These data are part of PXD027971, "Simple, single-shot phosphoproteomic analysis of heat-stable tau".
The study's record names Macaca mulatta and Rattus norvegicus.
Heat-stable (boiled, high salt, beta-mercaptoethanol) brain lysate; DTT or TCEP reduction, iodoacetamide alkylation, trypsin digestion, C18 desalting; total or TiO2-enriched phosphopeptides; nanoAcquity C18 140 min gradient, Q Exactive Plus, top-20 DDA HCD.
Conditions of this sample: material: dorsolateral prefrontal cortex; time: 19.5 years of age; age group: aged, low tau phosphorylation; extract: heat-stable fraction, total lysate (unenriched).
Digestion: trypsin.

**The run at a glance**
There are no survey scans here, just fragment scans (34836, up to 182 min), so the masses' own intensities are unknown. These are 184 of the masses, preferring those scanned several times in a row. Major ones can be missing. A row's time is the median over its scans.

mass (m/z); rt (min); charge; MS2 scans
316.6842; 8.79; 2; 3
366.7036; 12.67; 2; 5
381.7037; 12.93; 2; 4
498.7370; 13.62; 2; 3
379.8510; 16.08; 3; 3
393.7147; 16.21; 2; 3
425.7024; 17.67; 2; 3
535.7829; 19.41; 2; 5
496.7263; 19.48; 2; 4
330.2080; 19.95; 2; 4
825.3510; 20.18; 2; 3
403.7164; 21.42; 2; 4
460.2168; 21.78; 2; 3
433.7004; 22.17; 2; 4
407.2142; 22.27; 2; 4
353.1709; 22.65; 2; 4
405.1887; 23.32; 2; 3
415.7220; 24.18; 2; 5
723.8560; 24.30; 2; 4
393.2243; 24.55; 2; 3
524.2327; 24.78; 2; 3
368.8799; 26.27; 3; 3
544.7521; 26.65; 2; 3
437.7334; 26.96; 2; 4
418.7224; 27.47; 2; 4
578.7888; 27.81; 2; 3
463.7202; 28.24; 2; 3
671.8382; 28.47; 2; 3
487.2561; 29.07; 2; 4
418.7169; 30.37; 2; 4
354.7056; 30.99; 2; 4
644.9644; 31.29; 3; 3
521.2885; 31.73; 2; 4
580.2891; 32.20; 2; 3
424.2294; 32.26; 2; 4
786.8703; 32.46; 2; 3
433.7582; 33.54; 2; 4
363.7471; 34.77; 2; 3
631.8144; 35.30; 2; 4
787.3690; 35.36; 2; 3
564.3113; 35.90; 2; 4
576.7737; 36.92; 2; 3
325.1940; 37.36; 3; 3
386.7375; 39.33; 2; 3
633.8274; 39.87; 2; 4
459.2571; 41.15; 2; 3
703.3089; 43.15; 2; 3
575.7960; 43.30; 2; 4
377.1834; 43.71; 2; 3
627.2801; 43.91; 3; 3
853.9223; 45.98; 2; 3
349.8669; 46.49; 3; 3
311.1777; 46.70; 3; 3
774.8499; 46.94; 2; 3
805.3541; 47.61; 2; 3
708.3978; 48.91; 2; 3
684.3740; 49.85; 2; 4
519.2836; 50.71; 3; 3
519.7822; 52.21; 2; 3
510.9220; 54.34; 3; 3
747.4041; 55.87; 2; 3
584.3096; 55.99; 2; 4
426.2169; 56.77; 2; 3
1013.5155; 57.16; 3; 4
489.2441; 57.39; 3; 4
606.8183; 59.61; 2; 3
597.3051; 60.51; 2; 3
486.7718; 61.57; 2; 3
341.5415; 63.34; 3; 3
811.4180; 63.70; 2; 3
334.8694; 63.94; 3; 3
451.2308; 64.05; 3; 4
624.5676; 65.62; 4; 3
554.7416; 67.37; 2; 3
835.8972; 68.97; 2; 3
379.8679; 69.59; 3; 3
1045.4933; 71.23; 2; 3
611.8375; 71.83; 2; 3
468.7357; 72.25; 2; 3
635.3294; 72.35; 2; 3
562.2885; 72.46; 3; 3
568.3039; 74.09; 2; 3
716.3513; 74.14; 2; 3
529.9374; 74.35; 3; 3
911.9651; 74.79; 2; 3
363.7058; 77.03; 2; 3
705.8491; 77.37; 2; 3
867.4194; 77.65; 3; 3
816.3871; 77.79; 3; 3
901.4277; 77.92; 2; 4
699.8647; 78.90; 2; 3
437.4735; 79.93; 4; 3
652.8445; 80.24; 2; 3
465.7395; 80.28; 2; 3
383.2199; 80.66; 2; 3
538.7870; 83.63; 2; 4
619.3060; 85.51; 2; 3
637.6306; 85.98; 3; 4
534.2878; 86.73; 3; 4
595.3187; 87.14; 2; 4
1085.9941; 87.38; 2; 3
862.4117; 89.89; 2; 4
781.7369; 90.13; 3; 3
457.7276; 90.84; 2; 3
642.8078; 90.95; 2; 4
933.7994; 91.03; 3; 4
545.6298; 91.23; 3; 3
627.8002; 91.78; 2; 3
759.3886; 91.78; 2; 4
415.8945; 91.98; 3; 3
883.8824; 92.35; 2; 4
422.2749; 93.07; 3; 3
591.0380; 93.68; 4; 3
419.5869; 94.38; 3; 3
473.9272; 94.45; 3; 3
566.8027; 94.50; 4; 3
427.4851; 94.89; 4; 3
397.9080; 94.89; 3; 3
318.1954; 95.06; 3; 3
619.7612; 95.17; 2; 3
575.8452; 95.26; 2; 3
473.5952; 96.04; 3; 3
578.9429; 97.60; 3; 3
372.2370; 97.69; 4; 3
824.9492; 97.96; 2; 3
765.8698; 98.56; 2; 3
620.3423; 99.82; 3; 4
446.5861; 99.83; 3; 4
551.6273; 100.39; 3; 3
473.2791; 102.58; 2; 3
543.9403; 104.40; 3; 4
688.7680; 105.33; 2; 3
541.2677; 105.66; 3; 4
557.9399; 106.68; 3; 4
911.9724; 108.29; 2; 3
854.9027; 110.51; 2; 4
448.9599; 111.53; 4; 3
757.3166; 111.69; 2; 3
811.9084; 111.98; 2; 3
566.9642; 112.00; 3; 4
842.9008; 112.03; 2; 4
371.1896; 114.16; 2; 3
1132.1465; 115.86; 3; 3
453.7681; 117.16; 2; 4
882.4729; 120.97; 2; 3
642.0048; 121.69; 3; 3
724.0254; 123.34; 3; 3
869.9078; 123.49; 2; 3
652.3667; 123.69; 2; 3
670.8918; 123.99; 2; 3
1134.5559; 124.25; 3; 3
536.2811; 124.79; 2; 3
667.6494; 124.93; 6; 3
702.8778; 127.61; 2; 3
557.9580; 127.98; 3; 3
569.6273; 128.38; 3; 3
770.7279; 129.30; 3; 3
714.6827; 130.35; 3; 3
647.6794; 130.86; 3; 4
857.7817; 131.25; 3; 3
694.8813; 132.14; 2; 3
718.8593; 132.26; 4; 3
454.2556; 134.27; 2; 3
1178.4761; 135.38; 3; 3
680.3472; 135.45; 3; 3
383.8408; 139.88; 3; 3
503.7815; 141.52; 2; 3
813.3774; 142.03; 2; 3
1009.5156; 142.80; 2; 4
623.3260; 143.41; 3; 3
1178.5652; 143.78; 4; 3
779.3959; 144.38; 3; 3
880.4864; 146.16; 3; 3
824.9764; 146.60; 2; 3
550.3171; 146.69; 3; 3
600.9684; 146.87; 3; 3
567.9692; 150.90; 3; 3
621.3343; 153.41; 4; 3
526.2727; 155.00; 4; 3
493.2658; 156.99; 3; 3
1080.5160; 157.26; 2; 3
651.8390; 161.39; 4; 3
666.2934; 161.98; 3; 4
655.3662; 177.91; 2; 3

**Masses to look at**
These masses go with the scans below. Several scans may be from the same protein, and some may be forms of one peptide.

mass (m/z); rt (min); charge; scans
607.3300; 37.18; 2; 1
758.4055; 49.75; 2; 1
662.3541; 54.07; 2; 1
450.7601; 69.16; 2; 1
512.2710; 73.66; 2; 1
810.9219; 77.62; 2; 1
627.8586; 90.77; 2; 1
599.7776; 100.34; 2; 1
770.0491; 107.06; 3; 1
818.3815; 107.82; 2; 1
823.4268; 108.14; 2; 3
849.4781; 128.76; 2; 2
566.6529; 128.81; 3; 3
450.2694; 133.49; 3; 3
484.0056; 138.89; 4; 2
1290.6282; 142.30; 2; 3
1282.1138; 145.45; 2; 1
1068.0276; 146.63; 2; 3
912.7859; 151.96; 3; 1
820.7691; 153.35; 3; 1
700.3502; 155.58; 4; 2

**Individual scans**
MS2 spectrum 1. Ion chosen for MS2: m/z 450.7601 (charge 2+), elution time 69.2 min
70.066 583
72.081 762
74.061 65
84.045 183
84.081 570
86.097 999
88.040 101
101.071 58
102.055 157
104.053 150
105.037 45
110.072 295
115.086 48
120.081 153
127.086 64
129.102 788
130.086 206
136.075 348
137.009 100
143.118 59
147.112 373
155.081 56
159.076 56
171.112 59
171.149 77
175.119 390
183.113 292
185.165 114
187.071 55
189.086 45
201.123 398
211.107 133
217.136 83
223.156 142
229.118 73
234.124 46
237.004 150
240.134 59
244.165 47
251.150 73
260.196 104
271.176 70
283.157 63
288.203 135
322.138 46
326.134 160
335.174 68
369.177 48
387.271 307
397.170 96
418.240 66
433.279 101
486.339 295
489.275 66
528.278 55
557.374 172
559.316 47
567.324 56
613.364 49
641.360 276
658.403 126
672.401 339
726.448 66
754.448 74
Assignment: EVDAVVLR (confidence 99%)
Interpreted peaks: 86.10 -> imm(L/I), 72.08 -> imm(V), 201.12 -> a2, 175.12 -> y1, 672.40 -> y6, 387.27 -> y3, 486.34 -> y4, 84.05 -> imm(E-H2O), 557.37 -> y5, 326.13 -> b3-H2O, 102.06 -> a1, 288.20 -> y2, 211.11 -> b2-H2O, 88.04 -> imm(D), 397.17 -> b4-H2O, 754.45 -> y7-NH3, 229.12 -> b2, 271.18 -> y2-NH3, 171.11 -> int AV, 143.12 -> int AV-CO, 159.08 -> int DA-CO, 187.07 -> int DA

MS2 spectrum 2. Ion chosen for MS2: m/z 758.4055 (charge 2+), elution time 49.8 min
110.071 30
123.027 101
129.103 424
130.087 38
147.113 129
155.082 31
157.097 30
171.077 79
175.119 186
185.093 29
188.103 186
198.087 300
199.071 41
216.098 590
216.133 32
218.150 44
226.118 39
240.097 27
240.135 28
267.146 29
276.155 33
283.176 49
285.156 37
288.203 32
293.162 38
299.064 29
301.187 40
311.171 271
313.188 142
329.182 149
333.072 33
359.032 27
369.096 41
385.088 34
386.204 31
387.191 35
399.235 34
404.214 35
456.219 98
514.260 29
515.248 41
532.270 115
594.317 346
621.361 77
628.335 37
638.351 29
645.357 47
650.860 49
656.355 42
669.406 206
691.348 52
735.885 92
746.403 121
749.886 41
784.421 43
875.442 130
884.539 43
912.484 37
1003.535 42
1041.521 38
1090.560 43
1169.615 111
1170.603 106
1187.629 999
Assignment: NTLPSKETIQQEK (confidence 99%)
Interpreted peaks: 1187.63 -> y10, 216.10 -> b2, 129.10 -> y1-H2O, 594.32 -> y10++, 198.09 -> b2-H2O, 311.17 -> b3-H2O, 188.10 -> a2, 329.18 -> b3, 313.19 -> int PSK, 875.44 -> y7, 147.11 -> y1, 746.40 -> y6, 532.27 -> y4, 1169.62 -> y10-H2O, 1170.60 -> y10-NH3, 650.86 -> y11++, 645.36 -> y5, 1003.54 -> y8, 515.25 -> y4-NH3, 199.07 -> b2-NH3, 749.89 -> p-NH3++, 301.19 -> a3, 130.09 -> y1-NH3, 628.34 -> y5-NH3, 404.21 -> y3, 387.19 -> y3-NH3, 276.16 -> y2, 216.13 -> int SK, 386.20 -> y3-H2O, 157.10 -> int PS-CO, 185.09 -> int PS, 514.26 -> y4-H2O

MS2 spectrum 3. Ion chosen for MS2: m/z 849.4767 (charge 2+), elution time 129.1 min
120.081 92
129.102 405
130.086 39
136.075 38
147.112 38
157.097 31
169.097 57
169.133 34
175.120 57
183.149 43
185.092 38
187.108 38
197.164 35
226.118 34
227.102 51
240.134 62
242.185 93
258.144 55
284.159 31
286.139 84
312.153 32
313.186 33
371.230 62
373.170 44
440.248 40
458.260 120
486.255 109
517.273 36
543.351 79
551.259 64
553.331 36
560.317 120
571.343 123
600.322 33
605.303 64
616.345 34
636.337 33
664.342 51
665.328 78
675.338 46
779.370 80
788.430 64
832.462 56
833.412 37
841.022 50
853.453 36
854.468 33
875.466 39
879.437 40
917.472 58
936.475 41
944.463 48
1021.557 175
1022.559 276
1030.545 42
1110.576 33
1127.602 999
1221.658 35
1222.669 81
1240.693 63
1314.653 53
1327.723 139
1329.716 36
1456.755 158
Assignment: IKESLPIEIDQLSGR (confidence 99%)
Interpreted peaks: 1127.60 -> y10, 1456.76 -> y13, 1327.72 -> y12, 571.34 -> b5, 458.26 -> b4, 560.32 -> y5, 242.19 -> b2, 1222.67 -> y11-H2O, 543.35 -> a5, 788.43 -> y7, 1240.69 -> y11, 240.13 -> int KE-H2O, 371.23 -> b3, 917.47 -> y8, 175.12 -> y1, 258.14 -> int KE, 675.34 -> y6, 1030.55 -> y9, 440.25 -> b4-H2O, 553.33 -> b5-H2O, 1110.58 -> y10-NH3

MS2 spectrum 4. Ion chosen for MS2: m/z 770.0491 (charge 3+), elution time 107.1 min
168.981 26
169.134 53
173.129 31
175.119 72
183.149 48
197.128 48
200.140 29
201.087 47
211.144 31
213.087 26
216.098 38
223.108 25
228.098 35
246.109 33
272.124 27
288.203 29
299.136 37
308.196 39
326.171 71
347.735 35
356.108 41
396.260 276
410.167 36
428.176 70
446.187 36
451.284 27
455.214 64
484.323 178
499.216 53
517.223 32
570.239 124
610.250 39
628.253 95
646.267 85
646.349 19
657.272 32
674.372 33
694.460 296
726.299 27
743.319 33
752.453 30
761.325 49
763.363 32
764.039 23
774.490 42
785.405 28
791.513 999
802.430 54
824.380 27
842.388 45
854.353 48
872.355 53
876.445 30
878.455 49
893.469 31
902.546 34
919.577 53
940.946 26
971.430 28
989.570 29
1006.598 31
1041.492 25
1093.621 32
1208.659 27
Assignment: SGTAEAEPVEEDSSQPPLPLVR (confidence 99%)
Interpreted peaks: 791.51 -> y7, 694.46 -> y6, 396.26 -> y7++, 484.32 -> y4, 570.24 -> int PVEED, 628.25 -> b7-H2O, 646.27 -> b7, 175.12 -> y1, 326.17 -> int EPV, 428.18 -> b5-H2O, 455.21 -> int EPVE, 499.22 -> b6-H2O, 919.58 -> y8, 169.13 -> int PV-CO, 197.13 -> int PV, 183.15 -> int PL-CO, 201.09 -> int AE, 842.39 -> b9, 774.49 -> y7-NH3, 308.20 -> int PPL, 216.10 -> int SQ, 299.14 -> b4-H2O, 446.19 -> b5, 228.10 -> b3-H2O, 347.74 -> y6++, 902.55 -> y8-NH3, 246.11 -> b3, 743.32 -> b8, 657.27 -> int PVEEDS, 517.22 -> b6, 1006.60 -> y9, 211.14 -> int PL, 989.57 -> y9-NH3, 971.43 -> b10, 1208.66 -> y11, 272.12 -> int AEA, 824.38 -> b9-H2O, 764.04 -> p-H2O+++

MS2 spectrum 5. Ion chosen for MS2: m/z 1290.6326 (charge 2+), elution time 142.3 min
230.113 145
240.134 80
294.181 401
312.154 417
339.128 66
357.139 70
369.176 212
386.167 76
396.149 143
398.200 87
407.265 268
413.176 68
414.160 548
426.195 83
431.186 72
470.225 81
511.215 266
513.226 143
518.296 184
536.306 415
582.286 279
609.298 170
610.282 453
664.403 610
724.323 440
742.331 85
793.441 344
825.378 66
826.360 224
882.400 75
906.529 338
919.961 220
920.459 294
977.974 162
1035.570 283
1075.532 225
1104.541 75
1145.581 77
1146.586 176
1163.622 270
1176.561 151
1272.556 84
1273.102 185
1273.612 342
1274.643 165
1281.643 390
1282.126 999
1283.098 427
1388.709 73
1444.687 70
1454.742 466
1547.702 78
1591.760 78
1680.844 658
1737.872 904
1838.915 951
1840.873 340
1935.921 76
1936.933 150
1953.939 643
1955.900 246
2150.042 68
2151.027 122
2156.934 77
Assignment: QTSGGPVDTGPEYQQELEKELFK (confidence 99%)
Interpreted peaks: 1838.92 -> y15, 1737.87 -> y14, 1680.84 -> y13, 1953.94 -> y16, 664.40 -> y5, 414.16 -> b5-NH3, 1454.74 -> y11, 610.28 -> b7-NH3, 724.32 -> b8-H2O, 312.15 -> int PVD, 536.31 -> y4, 294.18 -> y2, 793.44 -> y6, 906.53 -> y7, 920.46 -> y15++ 13C, 1035.57 -> y8, 1163.62 -> y9, 407.27 -> y3, 511.22 -> b6-NH3, 1075.53 -> y18++, 826.36 -> b9-NH3, 919.96 -> y15++, 369.18 -> int GPVD, 518.30 -> y4-H2O, 609.30 -> b7-H2O, 1936.93 -> y16-H2O 13C, 230.11 -> b2, 742.33 -> b8, 470.23 -> int PVDTG, 386.17 -> int QQE, 1935.92 -> y16-H2O, 882.40 -> b10-H2O, 431.19 -> b5, 357.14 -> b4-NH3, 2150.04 -> y18, 413.18 -> b5-H2O, 825.38 -> b9-H2O

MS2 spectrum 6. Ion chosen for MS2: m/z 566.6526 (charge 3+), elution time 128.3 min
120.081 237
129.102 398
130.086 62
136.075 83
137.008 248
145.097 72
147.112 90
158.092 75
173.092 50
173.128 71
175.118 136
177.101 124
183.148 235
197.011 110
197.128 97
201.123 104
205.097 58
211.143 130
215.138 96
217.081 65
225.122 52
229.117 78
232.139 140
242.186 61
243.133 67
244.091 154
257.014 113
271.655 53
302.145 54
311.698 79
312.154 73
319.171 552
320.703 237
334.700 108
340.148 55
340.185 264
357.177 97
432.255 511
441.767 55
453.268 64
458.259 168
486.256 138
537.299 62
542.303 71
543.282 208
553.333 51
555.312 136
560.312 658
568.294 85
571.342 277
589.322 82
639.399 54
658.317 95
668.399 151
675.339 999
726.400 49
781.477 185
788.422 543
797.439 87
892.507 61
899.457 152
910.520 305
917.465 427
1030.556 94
Same neutral mass as scan 3, at another charge. Shared peaks include scan 3's b4, b5, y1, y5, y6, y7, y8 and y9.
Assignment: IKESLPIEIDQLSGR (confidence 98%)
Interpreted peaks: 675.34 -> y6, 560.31 -> y5, 319.17 -> y3, 788.42 -> y7, 432.26 -> y4, 917.47 -> y8, 910.52 -> b8, 571.34 -> b5, 340.19 -> int PIE, 183.15 -> int LP-CO, 543.28 -> y5-NH3, 781.48 -> b7, 458.26 -> b4, 244.09 -> int DQ, 899.46 -> y8-H2O, 668.40 -> b6, 232.14 -> y2, 486.26 -> y13+++, 175.12 -> y1, 211.14 -> int LP, 334.70 -> b6++, 201.12 -> int SL, 357.18 -> int IDQ, 215.14 -> int IE-CO, 658.32 -> y6-NH3, 1030.56 -> y9, 568.29 -> int PIEID, 229.12 -> int ID, 158.09 -> y1-NH3, 173.13 -> int SL-CO, 542.30 -> y5-H2O, 243.13 -> int IE, 217.08 -> int ES, 453.27 -> int LPIE, 242.19 -> b2, 892.51 -> b8-H2O, 302.15 -> y3-NH3, 271.66 -> y5-H2O++, 225.12 -> int IE-H2O, 553.33 -> b5-H2O

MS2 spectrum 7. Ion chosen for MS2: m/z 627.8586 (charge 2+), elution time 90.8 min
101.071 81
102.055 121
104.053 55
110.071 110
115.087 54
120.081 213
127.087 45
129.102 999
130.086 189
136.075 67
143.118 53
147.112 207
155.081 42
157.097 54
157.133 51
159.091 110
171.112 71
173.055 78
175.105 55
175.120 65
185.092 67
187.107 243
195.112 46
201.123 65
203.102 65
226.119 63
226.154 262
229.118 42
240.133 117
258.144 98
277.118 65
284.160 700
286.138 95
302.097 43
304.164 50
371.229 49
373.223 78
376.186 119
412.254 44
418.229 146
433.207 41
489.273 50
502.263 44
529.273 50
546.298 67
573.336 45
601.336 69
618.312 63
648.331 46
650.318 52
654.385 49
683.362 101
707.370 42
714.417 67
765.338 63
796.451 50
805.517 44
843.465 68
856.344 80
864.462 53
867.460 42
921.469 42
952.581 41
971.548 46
Assignment: PKFEVIEKPPA (confidence 99%)
Interpreted peaks: 284.16 -> y3, 226.15 -> b2, 187.11 -> y2, 120.08 -> imm(F), 102.06 -> imm(E), 376.19 -> int FEV, 373.22 -> b3, 601.34 -> b5, 843.47 -> b7, 714.42 -> b6, 489.27 -> int FEVI, 654.39 -> y6, 371.23 -> int IEK, 971.55 -> b8, 573.34 -> a5, 412.25 -> y4, 502.26 -> b4

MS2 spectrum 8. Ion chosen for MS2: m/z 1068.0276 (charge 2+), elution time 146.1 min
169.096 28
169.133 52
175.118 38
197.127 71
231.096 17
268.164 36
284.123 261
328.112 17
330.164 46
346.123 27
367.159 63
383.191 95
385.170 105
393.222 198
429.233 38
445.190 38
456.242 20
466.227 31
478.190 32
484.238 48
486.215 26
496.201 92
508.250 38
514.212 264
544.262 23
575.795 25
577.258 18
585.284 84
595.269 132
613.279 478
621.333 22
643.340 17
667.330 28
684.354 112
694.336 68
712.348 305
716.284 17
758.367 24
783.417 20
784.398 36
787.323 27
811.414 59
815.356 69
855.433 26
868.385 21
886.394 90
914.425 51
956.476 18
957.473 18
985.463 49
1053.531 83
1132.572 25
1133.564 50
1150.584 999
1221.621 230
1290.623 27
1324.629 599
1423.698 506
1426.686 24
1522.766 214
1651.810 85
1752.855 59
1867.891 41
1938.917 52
Assignment: unidentified

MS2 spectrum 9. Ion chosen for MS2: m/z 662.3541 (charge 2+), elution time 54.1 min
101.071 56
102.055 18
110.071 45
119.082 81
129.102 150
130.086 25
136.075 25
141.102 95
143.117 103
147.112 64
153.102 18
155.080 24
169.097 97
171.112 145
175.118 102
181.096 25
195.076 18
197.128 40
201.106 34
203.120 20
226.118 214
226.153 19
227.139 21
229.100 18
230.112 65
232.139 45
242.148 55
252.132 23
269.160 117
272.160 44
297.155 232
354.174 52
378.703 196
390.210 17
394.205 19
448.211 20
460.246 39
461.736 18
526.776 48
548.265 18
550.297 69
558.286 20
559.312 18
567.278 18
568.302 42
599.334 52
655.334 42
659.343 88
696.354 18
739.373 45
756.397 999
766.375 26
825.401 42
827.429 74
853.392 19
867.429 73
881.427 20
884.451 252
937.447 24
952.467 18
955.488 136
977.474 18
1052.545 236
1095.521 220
Assignment: GLTPAGAPPTASGAR (confidence 99%)
Interpreted peaks: 756.40 -> y8, 884.45 -> y10, 1052.55 -> y12, 297.16 -> int PAGA, 226.12 -> int PAG, 378.70 -> y8++, 171.11 -> b2, 955.49 -> y11, 143.12 -> a2, 175.12 -> y1, 169.10 -> int PA, 141.10 -> int PA-CO, 659.34 -> y7, 827.43 -> y9, 867.43 -> y10-NH3, 550.30 -> b7-H2O, 526.78 -> y12++, 739.37 -> y8-NH3, 272.16 -> b3, 568.30 -> b7, 394.21 -> int PAGAP, 153.10 -> b2-H2O, 390.21 -> y4

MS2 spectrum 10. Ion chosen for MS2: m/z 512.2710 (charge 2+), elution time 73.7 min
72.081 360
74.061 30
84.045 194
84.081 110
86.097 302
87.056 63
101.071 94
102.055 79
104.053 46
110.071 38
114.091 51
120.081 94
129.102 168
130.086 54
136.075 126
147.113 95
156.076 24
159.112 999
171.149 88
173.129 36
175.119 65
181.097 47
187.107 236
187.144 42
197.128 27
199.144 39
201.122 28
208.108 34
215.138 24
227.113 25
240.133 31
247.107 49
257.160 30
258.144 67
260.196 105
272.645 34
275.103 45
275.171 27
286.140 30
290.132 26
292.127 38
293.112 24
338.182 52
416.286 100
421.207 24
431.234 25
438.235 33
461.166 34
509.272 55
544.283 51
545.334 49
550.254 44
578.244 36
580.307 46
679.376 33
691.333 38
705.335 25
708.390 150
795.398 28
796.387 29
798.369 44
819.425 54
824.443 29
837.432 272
Assignment: SVEYEGVLK (confidence 99%)
Interpreted peaks: 159.11 -> a2, 72.08 -> imm(V), 86.10 -> imm(L/I), 837.43 -> y7, 187.11 -> b2, 84.05 -> imm(E-H2O), 129.10 -> y1-H2O, 708.39 -> y6, 136.08 -> imm(Y), 84.08 -> imm(K-NH3), 260.20 -> y2, 416.29 -> y4, 147.11 -> y1, 102.06 -> imm(E), 130.09 -> y1-NH3, 819.43 -> y7-H2O, 275.10 -> int EY-H2O, 286.14 -> int EGV, 293.11 -> int EY

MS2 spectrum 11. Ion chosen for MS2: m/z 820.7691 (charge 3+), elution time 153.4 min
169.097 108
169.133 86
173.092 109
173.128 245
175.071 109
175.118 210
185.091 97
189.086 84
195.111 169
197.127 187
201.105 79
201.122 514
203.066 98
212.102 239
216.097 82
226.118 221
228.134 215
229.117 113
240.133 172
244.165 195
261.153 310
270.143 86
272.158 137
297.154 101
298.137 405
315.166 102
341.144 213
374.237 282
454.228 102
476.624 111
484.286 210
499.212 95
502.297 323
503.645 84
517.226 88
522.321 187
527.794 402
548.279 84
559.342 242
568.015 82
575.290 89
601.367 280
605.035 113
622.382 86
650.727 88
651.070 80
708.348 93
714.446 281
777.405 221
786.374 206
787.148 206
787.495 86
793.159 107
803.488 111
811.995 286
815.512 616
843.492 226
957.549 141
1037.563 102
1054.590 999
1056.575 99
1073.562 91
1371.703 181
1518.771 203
Assignment: DSLNSIALKFDTTPNELVQLNK (confidence 99%)
Interpreted peaks: 1054.59 -> y9, 298.14 -> b3-H2O, 527.79 -> y9++, 502.30 -> y4, 261.15 -> y2, 374.24 -> y3, 714.45 -> y6, 601.37 -> y5, 843.49 -> y7, 341.14 -> int PNE, 484.29 -> y4-H2O, 1518.77 -> y13, 1371.70 -> y12, 957.55 -> y8, 272.16 -> int SIA, 175.07 -> a2, 454.23 -> int PNEL, 1037.56 -> y9-NH3, 315.17 -> int SLN, 297.15 -> int SLN-H2O, 203.07 -> b2, 499.21 -> b5-H2O, 517.23 -> b5

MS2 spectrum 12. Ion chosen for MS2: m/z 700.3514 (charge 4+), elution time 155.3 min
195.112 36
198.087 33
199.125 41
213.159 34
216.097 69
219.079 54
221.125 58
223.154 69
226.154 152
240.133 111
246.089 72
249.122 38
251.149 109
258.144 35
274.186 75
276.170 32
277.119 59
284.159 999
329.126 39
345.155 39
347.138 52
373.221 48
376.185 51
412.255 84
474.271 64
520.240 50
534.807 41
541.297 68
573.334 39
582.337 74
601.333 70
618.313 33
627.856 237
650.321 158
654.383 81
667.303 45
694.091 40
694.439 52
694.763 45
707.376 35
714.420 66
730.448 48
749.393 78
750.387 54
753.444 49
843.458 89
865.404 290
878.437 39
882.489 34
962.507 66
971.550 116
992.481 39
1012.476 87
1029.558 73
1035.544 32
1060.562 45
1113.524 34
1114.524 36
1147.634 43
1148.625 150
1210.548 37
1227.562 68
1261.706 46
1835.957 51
Compared with scan 7, this peptide measures about 1543.67 Da heavier. The peaks in common include scan 7's y3, y4 and y6.
Assignment: ADMNTFPTFKFEDPKFEVIEKPPA (confidence 90%)
Interpreted peaks: 284.16 -> y3, 627.86 -> y11++, 412.26 -> y4, 654.38 -> y6, 1029.56 -> y9, 601.33 -> int PKFEV, 541.30 -> y5, 714.42 -> int PKFEVI, 474.27 -> int PTFK, 347.14 -> int MNT, 376.19 -> int FEV, 520.24 -> int KFED, 753.44 -> y7, 373.22 -> int PKF, 329.13 -> int MNT-H2O, 882.49 -> y8

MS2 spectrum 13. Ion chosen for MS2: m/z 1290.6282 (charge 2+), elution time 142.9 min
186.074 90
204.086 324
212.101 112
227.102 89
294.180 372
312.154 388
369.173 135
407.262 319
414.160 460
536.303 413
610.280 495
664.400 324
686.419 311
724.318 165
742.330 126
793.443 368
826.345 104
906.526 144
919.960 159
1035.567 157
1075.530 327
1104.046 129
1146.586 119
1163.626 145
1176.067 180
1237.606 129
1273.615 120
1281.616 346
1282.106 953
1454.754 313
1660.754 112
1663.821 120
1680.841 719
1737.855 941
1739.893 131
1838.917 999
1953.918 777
The same precursor as scan 5. Shared peaks include scan 5's y9, y11, y13, y14, y15, y15++, y16 and y18++.
Assignment: QTSGGPVDTGPEYQQELEKELFK (confidence 99%)
Interpreted peaks: 1838.92 -> y15, 1282.11 -> p-NH3++, 1737.86 -> y14, 1953.92 -> y16, 1680.84 -> y13, 610.28 -> b7-NH3, 414.16 -> b5-NH3, 536.30 -> y4, 312.15 -> int PVD, 294.18 -> y2, 793.44 -> y6, 1281.62 -> p-H2O++, 1075.53 -> y18++, 664.40 -> y5, 407.26 -> y3, 1454.75 -> y11, 1176.07 -> y21++, 724.32 -> b8-H2O, 919.96 -> y15++, 1035.57 -> y8, 1163.63 -> y9, 906.53 -> y7, 369.17 -> int GPVD, 1104.05 -> y19++, 742.33 -> b8, 1663.82 -> y13-NH3, 1146.59 -> y9-NH3, 212.10 -> b2-H2O, 826.35 -> b9-NH3, 227.10 -> int PE

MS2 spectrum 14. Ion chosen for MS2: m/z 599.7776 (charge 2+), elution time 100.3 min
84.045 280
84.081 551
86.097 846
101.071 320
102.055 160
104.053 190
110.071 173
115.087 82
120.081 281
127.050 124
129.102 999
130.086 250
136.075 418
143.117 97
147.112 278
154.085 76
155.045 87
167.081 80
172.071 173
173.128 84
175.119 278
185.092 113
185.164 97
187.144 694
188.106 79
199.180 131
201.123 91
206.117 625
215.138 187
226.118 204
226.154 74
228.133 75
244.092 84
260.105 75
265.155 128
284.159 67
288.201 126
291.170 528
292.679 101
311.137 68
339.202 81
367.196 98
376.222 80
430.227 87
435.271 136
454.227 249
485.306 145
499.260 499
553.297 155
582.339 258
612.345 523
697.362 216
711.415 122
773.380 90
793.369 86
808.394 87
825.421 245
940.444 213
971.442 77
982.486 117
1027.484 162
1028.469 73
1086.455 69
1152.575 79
Assignment: GNSDQDFFLR (confidence 99%)
Interpreted peaks: 86.10 -> imm(L/I), 101.07 -> imm(Q), 120.08 -> imm(F), 84.05 -> imm(Q-NH3), 175.12 -> y1, 582.34 -> y4, 825.42 -> y6, 697.36 -> y5, 940.44 -> y7, 172.07 -> b2, 1027.48 -> y8, 435.27 -> y3, 288.20 -> y2, 808.39 -> y6-NH3, 155.05 -> b2-NH3

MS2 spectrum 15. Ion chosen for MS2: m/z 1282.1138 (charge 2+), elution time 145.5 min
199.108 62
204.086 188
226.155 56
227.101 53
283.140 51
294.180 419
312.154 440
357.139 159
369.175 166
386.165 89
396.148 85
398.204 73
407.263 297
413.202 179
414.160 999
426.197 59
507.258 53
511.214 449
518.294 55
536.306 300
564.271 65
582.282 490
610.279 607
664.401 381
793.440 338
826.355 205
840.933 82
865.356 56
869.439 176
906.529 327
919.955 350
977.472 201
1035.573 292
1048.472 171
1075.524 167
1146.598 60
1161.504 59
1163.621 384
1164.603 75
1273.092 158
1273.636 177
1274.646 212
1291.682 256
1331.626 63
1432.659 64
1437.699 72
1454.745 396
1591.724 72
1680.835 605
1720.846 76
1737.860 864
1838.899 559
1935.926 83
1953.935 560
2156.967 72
Against scan 13, this peptide measures about 17.03 Da lighter. Recurring here: scan 13's y9, y11, y13, y14, y15, y15++, y16 and y18++.
Assignment: (pyro)-QTSGGPVDTGPEYQQELEKELFK (confidence 99%)
Interpreted peaks: 414.16 -> b5, 1737.86 -> y14, 610.28 -> b7, 1680.84 -> y13, 1953.94 -> y16, 1838.90 -> y15, 582.28 -> a7, 511.21 -> b6, 312.15 -> int PVD, 294.18 -> y2, 1454.75 -> y11, 1163.62 -> y9, 664.40 -> y5, 919.96 -> y15++, 793.44 -> y6, 906.53 -> y7, 536.31 -> y4, 407.26 -> y3, 1035.57 -> y8, 1291.68 -> y10, 1274.65 -> y10-NH3, 826.36 -> b9, 977.47 -> y16++, 413.20 -> int PVDT, 869.44 -> y14++, 1075.52 -> y18++, 369.18 -> int GPVD, 357.14 -> b4, 1273.09 -> p-H2O++, 386.17 -> a5, 396.15 -> b5-H2O, 1935.93 -> y16-H2O, 840.93 -> y13++, 1720.85 -> y14-NH3, 2156.97 -> b20, 199.11 -> int PE-CO, 1146.60 -> y9-NH3, 865.36 -> b10-H2O, 518.29 -> y4-H2O, 227.10 -> int PE

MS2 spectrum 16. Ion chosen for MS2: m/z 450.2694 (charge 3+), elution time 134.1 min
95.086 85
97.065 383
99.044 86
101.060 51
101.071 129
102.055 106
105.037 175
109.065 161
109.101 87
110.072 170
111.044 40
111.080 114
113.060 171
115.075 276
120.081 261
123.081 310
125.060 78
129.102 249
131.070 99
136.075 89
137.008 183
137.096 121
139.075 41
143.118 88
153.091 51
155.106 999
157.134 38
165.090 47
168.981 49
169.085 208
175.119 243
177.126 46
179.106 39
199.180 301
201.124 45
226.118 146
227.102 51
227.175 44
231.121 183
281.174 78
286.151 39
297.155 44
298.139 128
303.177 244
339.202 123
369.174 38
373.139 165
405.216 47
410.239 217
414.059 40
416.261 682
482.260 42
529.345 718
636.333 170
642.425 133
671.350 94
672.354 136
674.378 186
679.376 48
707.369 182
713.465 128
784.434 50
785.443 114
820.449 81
Assignment: APQLPEALLLQR (confidence 99%)
Interpreted peaks: 529.35 -> y4, 416.26 -> y3, 303.18 -> y2, 175.12 -> y1, 410.24 -> b4, 707.37 -> b7, 636.33 -> b6, 642.43 -> y5, 101.07 -> imm(Q), 298.14 -> int PEA, 713.47 -> y6, 339.20 -> int PQL, 102.06 -> imm(E), 820.45 -> b8, 679.38 -> a7, 297.16 -> b3, 286.15 -> y2-NH3

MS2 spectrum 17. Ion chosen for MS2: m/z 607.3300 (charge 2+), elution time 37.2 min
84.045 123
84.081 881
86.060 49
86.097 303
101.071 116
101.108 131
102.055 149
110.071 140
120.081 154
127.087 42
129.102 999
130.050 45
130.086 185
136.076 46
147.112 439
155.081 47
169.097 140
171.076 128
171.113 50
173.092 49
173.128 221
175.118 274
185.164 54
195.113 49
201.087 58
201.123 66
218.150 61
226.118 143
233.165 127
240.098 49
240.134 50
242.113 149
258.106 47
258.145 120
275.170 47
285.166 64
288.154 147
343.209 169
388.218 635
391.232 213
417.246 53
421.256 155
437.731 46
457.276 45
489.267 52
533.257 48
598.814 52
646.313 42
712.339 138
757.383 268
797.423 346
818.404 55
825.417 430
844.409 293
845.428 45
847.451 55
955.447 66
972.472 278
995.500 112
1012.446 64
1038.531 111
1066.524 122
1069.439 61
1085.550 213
Assignment: KLQSPSTEPAR (confidence 99%)
Interpreted peaks: 84.08 -> imm(K-NH3), 86.10 -> imm(L/I), 844.41 -> y8, 972.47 -> y9, 175.12 -> y1, 757.38 -> y7, 1085.55 -> y10, 343.21 -> y3, 102.06 -> imm(E), 101.11 -> a1, 84.05 -> imm(E-H2O), 101.07 -> imm(Q), 955.45 -> y9-NH3, 598.81 -> p-NH3++, 457.28 -> b4

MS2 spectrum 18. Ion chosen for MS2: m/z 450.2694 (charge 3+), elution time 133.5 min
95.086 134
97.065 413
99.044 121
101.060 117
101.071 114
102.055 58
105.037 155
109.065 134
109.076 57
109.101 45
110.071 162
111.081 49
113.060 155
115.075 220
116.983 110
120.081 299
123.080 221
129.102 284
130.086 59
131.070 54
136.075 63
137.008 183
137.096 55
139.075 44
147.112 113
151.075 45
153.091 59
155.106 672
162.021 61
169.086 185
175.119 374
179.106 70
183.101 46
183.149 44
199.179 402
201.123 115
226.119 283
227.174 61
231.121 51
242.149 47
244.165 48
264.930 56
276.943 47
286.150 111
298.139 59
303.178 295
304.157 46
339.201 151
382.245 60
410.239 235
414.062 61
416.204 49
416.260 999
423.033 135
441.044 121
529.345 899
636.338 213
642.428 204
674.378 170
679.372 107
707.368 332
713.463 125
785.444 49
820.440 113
Same precursor as scan 16. The peaks in common include that scan's b6, b7, y1, y2, y3, y4, y5 and y6.
Assignment: APQLPEALLLQR (confidence 99%)
Interpreted peaks: 416.26 -> y3, 529.35 -> y4, 175.12 -> y1, 707.37 -> b7, 303.18 -> y2, 410.24 -> b4, 636.34 -> b6, 642.43 -> y5, 339.20 -> int PQL, 713.46 -> y6, 101.07 -> imm(Q), 286.15 -> y2-NH3, 679.37 -> a7, 382.25 -> a4, 298.14 -> int PEA, 102.06 -> imm(E)

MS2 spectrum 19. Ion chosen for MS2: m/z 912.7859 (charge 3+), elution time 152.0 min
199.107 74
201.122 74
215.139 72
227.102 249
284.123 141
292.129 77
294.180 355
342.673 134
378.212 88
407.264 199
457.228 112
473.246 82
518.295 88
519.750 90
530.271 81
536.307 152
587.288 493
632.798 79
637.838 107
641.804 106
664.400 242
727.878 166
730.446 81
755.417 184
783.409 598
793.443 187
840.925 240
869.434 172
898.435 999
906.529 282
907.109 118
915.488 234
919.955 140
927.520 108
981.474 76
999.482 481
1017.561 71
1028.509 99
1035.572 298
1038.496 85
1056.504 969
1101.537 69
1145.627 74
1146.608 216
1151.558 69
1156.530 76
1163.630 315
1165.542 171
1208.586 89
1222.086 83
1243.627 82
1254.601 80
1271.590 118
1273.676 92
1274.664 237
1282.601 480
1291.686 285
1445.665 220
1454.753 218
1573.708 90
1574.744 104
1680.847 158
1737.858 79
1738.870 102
Compared with scan 5, this peptide measures about 156.09 Da heavier. Shared peaks include that scan's y6, y7, y8, y9, y11, y13, y14 and y15++. Shifted by that mass: that scan's b8 to 898.44 (b9 here).
Assignment: RQTSGGPVDTGPEYQQELEKELFK (confidence 99%)
Interpreted peaks: 898.44 -> b9, 1056.50 -> b11, 783.41 -> b8, 587.29 -> b6, 999.48 -> b10, 1282.60 -> b13, 294.18 -> y2, 1163.63 -> y9, 1035.57 -> y8, 1291.69 -> y10, 906.53 -> y7, 227.10 -> int PE, 664.40 -> y5, 840.93 -> y13++, 1274.66 -> y10-NH3, 1445.67 -> b14, 1454.75 -> y11, 1146.61 -> y9-NH3, 407.26 -> y3, 793.44 -> y6, 755.42 -> a8, 869.43 -> y14++, 1165.54 -> b21++, 727.88 -> y11++, 1680.85 -> y13, 536.31 -> y4, 284.12 -> int GPE, 919.96 -> y15++, 342.67 -> b7++, 907.11 -> p-NH3+++, 637.84 -> y10-NH3++, 641.80 -> b13++, 1738.87 -> y14 13C, 1028.51 -> a11, 1273.68 -> y10-H2O, 519.75 -> b11-H2O++, 1573.71 -> b15, 518.30 -> y8++, 1038.50 -> b11-H2O, 1222.09 -> b22++, 473.25 -> b4, 530.27 -> b5, 1254.60 -> a13, 632.80 -> b13-H2O++, 1737.86 -> y14, 292.13 -> int YQ, 981.47 -> b10-H2O, 1156.53 -> b21-H2O++, 1145.63 -> y9-H2O, 199.11 -> int PE-CO, 1017.56 -> y8-H2O

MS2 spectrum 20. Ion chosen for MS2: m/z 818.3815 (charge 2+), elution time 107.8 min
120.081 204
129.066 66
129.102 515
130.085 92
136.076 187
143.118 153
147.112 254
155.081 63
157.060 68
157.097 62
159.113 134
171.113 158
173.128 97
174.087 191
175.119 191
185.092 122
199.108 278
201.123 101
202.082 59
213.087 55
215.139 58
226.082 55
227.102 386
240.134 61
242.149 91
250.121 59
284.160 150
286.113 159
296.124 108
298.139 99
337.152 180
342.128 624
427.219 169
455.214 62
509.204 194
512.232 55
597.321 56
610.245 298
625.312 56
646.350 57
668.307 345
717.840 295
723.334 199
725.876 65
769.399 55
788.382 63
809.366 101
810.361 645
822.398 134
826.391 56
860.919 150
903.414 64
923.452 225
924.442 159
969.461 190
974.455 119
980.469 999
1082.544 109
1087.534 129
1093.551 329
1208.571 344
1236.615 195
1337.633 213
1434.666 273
Assignment: NSPEDLGLSLTGDSCK (confidence 99%)
Interpreted peaks: 980.47 -> y10, 810.36 -> y8, 342.13 -> int PED, 129.10 -> y1-H2O, 227.10 -> int PE, 1208.57 -> y12, 1093.55 -> y11, 610.25 -> y6, 717.84 -> y14++, 199.11 -> int PE-CO, 1434.67 -> y14, 147.11 -> y1, 923.45 -> y9, 1337.63 -> y13, 723.33 -> y7, 509.20 -> y5, 174.09 -> a2, 337.15 -> y3, 171.11 -> int LG, 143.12 -> int LG-CO, 185.09 -> int SP, 201.12 -> int LS, 809.37 -> p-H2O++, 173.13 -> int LS-CO, 130.09 -> y1-NH3, 157.10 -> int SP-CO, 455.21 -> int PEDL, 250.12 -> y2, 202.08 -> b2, 215.14 -> int LT, 826.39 -> b8, 512.23 -> int PEDLG

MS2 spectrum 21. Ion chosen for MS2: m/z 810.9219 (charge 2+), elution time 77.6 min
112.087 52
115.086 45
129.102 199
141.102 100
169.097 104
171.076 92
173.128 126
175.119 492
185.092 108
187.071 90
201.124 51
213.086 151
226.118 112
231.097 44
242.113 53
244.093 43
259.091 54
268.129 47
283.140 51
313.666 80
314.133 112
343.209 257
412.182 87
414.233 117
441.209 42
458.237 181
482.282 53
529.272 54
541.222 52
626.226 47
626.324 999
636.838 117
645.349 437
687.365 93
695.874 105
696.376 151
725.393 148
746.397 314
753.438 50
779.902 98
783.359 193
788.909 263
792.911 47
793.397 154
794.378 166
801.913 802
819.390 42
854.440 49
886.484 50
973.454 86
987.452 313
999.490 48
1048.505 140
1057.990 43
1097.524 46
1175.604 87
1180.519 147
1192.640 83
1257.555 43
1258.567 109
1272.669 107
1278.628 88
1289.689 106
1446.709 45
Assignment: ETTPSSTFTGIRPAR (confidence 90%)
Interpreted peaks: 801.91 -> p-H2O++, 175.12 -> y1, 645.35 -> y12++, 746.40 -> y14++, 343.21 -> y3, 696.38 -> y13++ 13C, 213.09 -> b2-H2O, 636.84 -> y12-NH3++, 314.13 -> b3-H2O, 1272.67 -> y12-NH3, 1289.69 -> y12, 695.87 -> y13++, 687.37 -> y13-NH3++, 1278.63 -> b12, 1175.60 -> y11-NH3, 1192.64 -> y11, 482.28 -> y4-NH3, 112.09 -> imm(R-NH3), 753.44 -> y7-NH3, 1446.71 -> b14, 231.10 -> b2

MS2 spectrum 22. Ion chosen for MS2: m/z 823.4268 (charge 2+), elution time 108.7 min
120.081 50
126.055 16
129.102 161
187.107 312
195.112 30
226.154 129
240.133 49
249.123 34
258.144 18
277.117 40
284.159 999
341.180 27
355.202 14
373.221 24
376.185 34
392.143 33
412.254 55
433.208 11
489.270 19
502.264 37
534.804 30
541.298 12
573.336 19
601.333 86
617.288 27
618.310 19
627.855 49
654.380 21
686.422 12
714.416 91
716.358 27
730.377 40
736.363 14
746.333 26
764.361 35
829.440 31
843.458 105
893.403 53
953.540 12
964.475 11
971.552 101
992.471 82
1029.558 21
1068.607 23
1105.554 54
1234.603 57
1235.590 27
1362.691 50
Relative to scan 7, this peptide measures about 391.14 Da heavier. The peaks in common include scan 7's y2, y3, y4 and y6. Shifted by that mass: scan 7's b2 to 617.29 (b5 here), b3 to 764.36 (b6 here), b4 to 893.40 (b7 here), b5 to 992.47 (b8 here), b6 to 1105.55 (b9 here).
Assignment: FEDPKFEVIEKPPA (confidence 99%)
Interpreted peaks: 284.16 -> y3, 187.11 -> y2, 226.15 -> int PK, 714.42 -> int PKFEVI, 601.33 -> int PKFEV, 992.47 -> b8, 1234.60 -> b10, 412.25 -> y4, 1105.55 -> b9, 893.40 -> b7, 120.08 -> imm(F), 1362.69 -> b11, 240.13 -> int EK-H2O, 627.86 -> y11++, 277.12 -> b2, 730.38 -> b12++, 502.26 -> int PKFE, 764.36 -> b6, 249.12 -> a2, 376.19 -> int FEV, 392.14 -> b3, 195.11 -> int PP, 341.18 -> int DPK, 617.29 -> b5, 373.22 -> int PKF, 654.38 -> y6, 1029.56 -> y9, 489.27 -> int FEVI, 258.14 -> int EK, 736.36 -> a6, 541.30 -> y5, 964.48 -> a8

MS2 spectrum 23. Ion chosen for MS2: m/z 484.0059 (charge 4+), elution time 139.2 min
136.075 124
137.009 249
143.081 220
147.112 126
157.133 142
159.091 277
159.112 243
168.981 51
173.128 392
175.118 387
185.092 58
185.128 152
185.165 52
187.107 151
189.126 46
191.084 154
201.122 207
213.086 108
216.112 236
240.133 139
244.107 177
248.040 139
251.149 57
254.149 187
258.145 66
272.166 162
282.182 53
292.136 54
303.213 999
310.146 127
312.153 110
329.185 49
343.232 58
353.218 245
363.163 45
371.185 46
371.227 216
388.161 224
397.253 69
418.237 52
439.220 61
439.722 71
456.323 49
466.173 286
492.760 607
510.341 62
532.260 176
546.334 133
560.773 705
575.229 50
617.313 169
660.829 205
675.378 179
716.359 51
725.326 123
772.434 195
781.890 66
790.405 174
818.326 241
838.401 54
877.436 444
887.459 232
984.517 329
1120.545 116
Assignment: IASVIESLGWSDEKDKR (confidence 99%)
Interpreted peaks: 303.21 -> y2, 560.77 -> y9++, 877.44 -> y7, 173.13 -> int SL-CO, 175.12 -> y1, 159.09 -> imm(W), 353.22 -> b4-H2O, 159.11 -> int SV-CO, 216.11 -> int GW-CO, 371.23 -> b4, 201.12 -> int SL, 660.83 -> y11++, 254.15 -> b3-H2O, 675.38 -> y5, 244.11 -> int GW, 532.26 -> y8++, 790.41 -> y6, 617.31 -> y10++, 185.13 -> b2, 187.11 -> int SV, 157.13 -> a2, 240.13 -> int EK-H2O, 546.33 -> y4, 1120.55 -> y9, 258.15 -> int EK, 781.89 -> y13++, 439.22 -> y7++, 343.23 -> a4, 418.24 -> y3, 329.19 -> y5-H2O++

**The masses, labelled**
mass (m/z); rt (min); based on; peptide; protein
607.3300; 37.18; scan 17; KLQSPSTEPAR; HDGFRP2
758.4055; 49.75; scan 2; NTLPSKETIQQEK; TMSB15B
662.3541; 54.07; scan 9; GLTPAGAPPTASGAR; PNMAL2
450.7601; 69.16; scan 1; EVDAVVLR; PNMAL2
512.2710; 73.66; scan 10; SVEYEGVLK; TP53BP1
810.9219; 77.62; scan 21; ETTPSSTFTGIRPAR; Oxidation resistance protein 1 (A0A8J8Y6V7)
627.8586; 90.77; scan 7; PKFEVIEKPPA; ATP5PF
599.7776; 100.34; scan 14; GNSDQDFFLR; Oxidation resistance protein 1 (A0A8J8Y6V7)
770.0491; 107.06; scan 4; SGTAEAEPVEEDSSQPPLPLVR; TP53BP1
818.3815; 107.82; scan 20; NSPEDLGLSLTGDSCK; TP53BP1
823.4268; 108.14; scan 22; FEDPKFEVIEKPPA; ATP5PF
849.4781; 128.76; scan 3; IKESLPIEIDQLSGR; Oxidation resistance protein 1 (A0A8J8Y6V7)
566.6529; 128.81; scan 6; IKESLPIEIDQLSGR; Oxidation resistance protein 1 (A0A8J8Y6V7)
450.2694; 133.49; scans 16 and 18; APQLPEALLLQR; SNTA1
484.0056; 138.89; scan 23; IASVIESLGWSDEKDKR; PNMAL2
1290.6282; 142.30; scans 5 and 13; QTSGGPVDTGPEYQQELEKELFK; ATP5PF
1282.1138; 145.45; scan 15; (pyro)-QTSGGPVDTGPEYQQELEKELFK; ATP5PF
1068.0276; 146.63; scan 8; unassigned; -
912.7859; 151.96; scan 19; RQTSGGPVDTGPEYQQELEKELFK; ATP5PF
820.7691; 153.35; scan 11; DSLNSIALKFDTTPNELVQLNK; Oxidation resistance protein 1 (A0A8J8Y6V7)
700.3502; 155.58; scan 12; ADMNTFPTFKFEDPKFEVIEKPPA; ATP5PF

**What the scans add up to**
- Scans 1, 9 and 23: 3 peptides of PNMA-like protein 2 (PNMAL2, I2CXE0). These scans cover residues 352-368, 395-402 and 543-557 of its 634 residues.
- Scans 3, 6, 11, 14 and 21: 4 peptides of Oxidation resistance protein 1 (EGK_19198, A0A8J8Y6V7). These scans cover residues 106-127, 183-197, 281-295 and 446-455 of its 846 residues.
- Scans 4, 10 and 20: 3 peptides of TP53-binding protein 1 (TP53BP1, H9EW55). These scans cover residues 504-519 and 814-844 of its 1977 residues.
- Scans 5, 7, 12, 13, 15, 19 and 22: 5 peptides of ATP synthase peripheral stalk subunit F6, mitochondrial (ATP5PF, F7E138). These scans cover residues 62-85 and 93-116 of its 116 residues.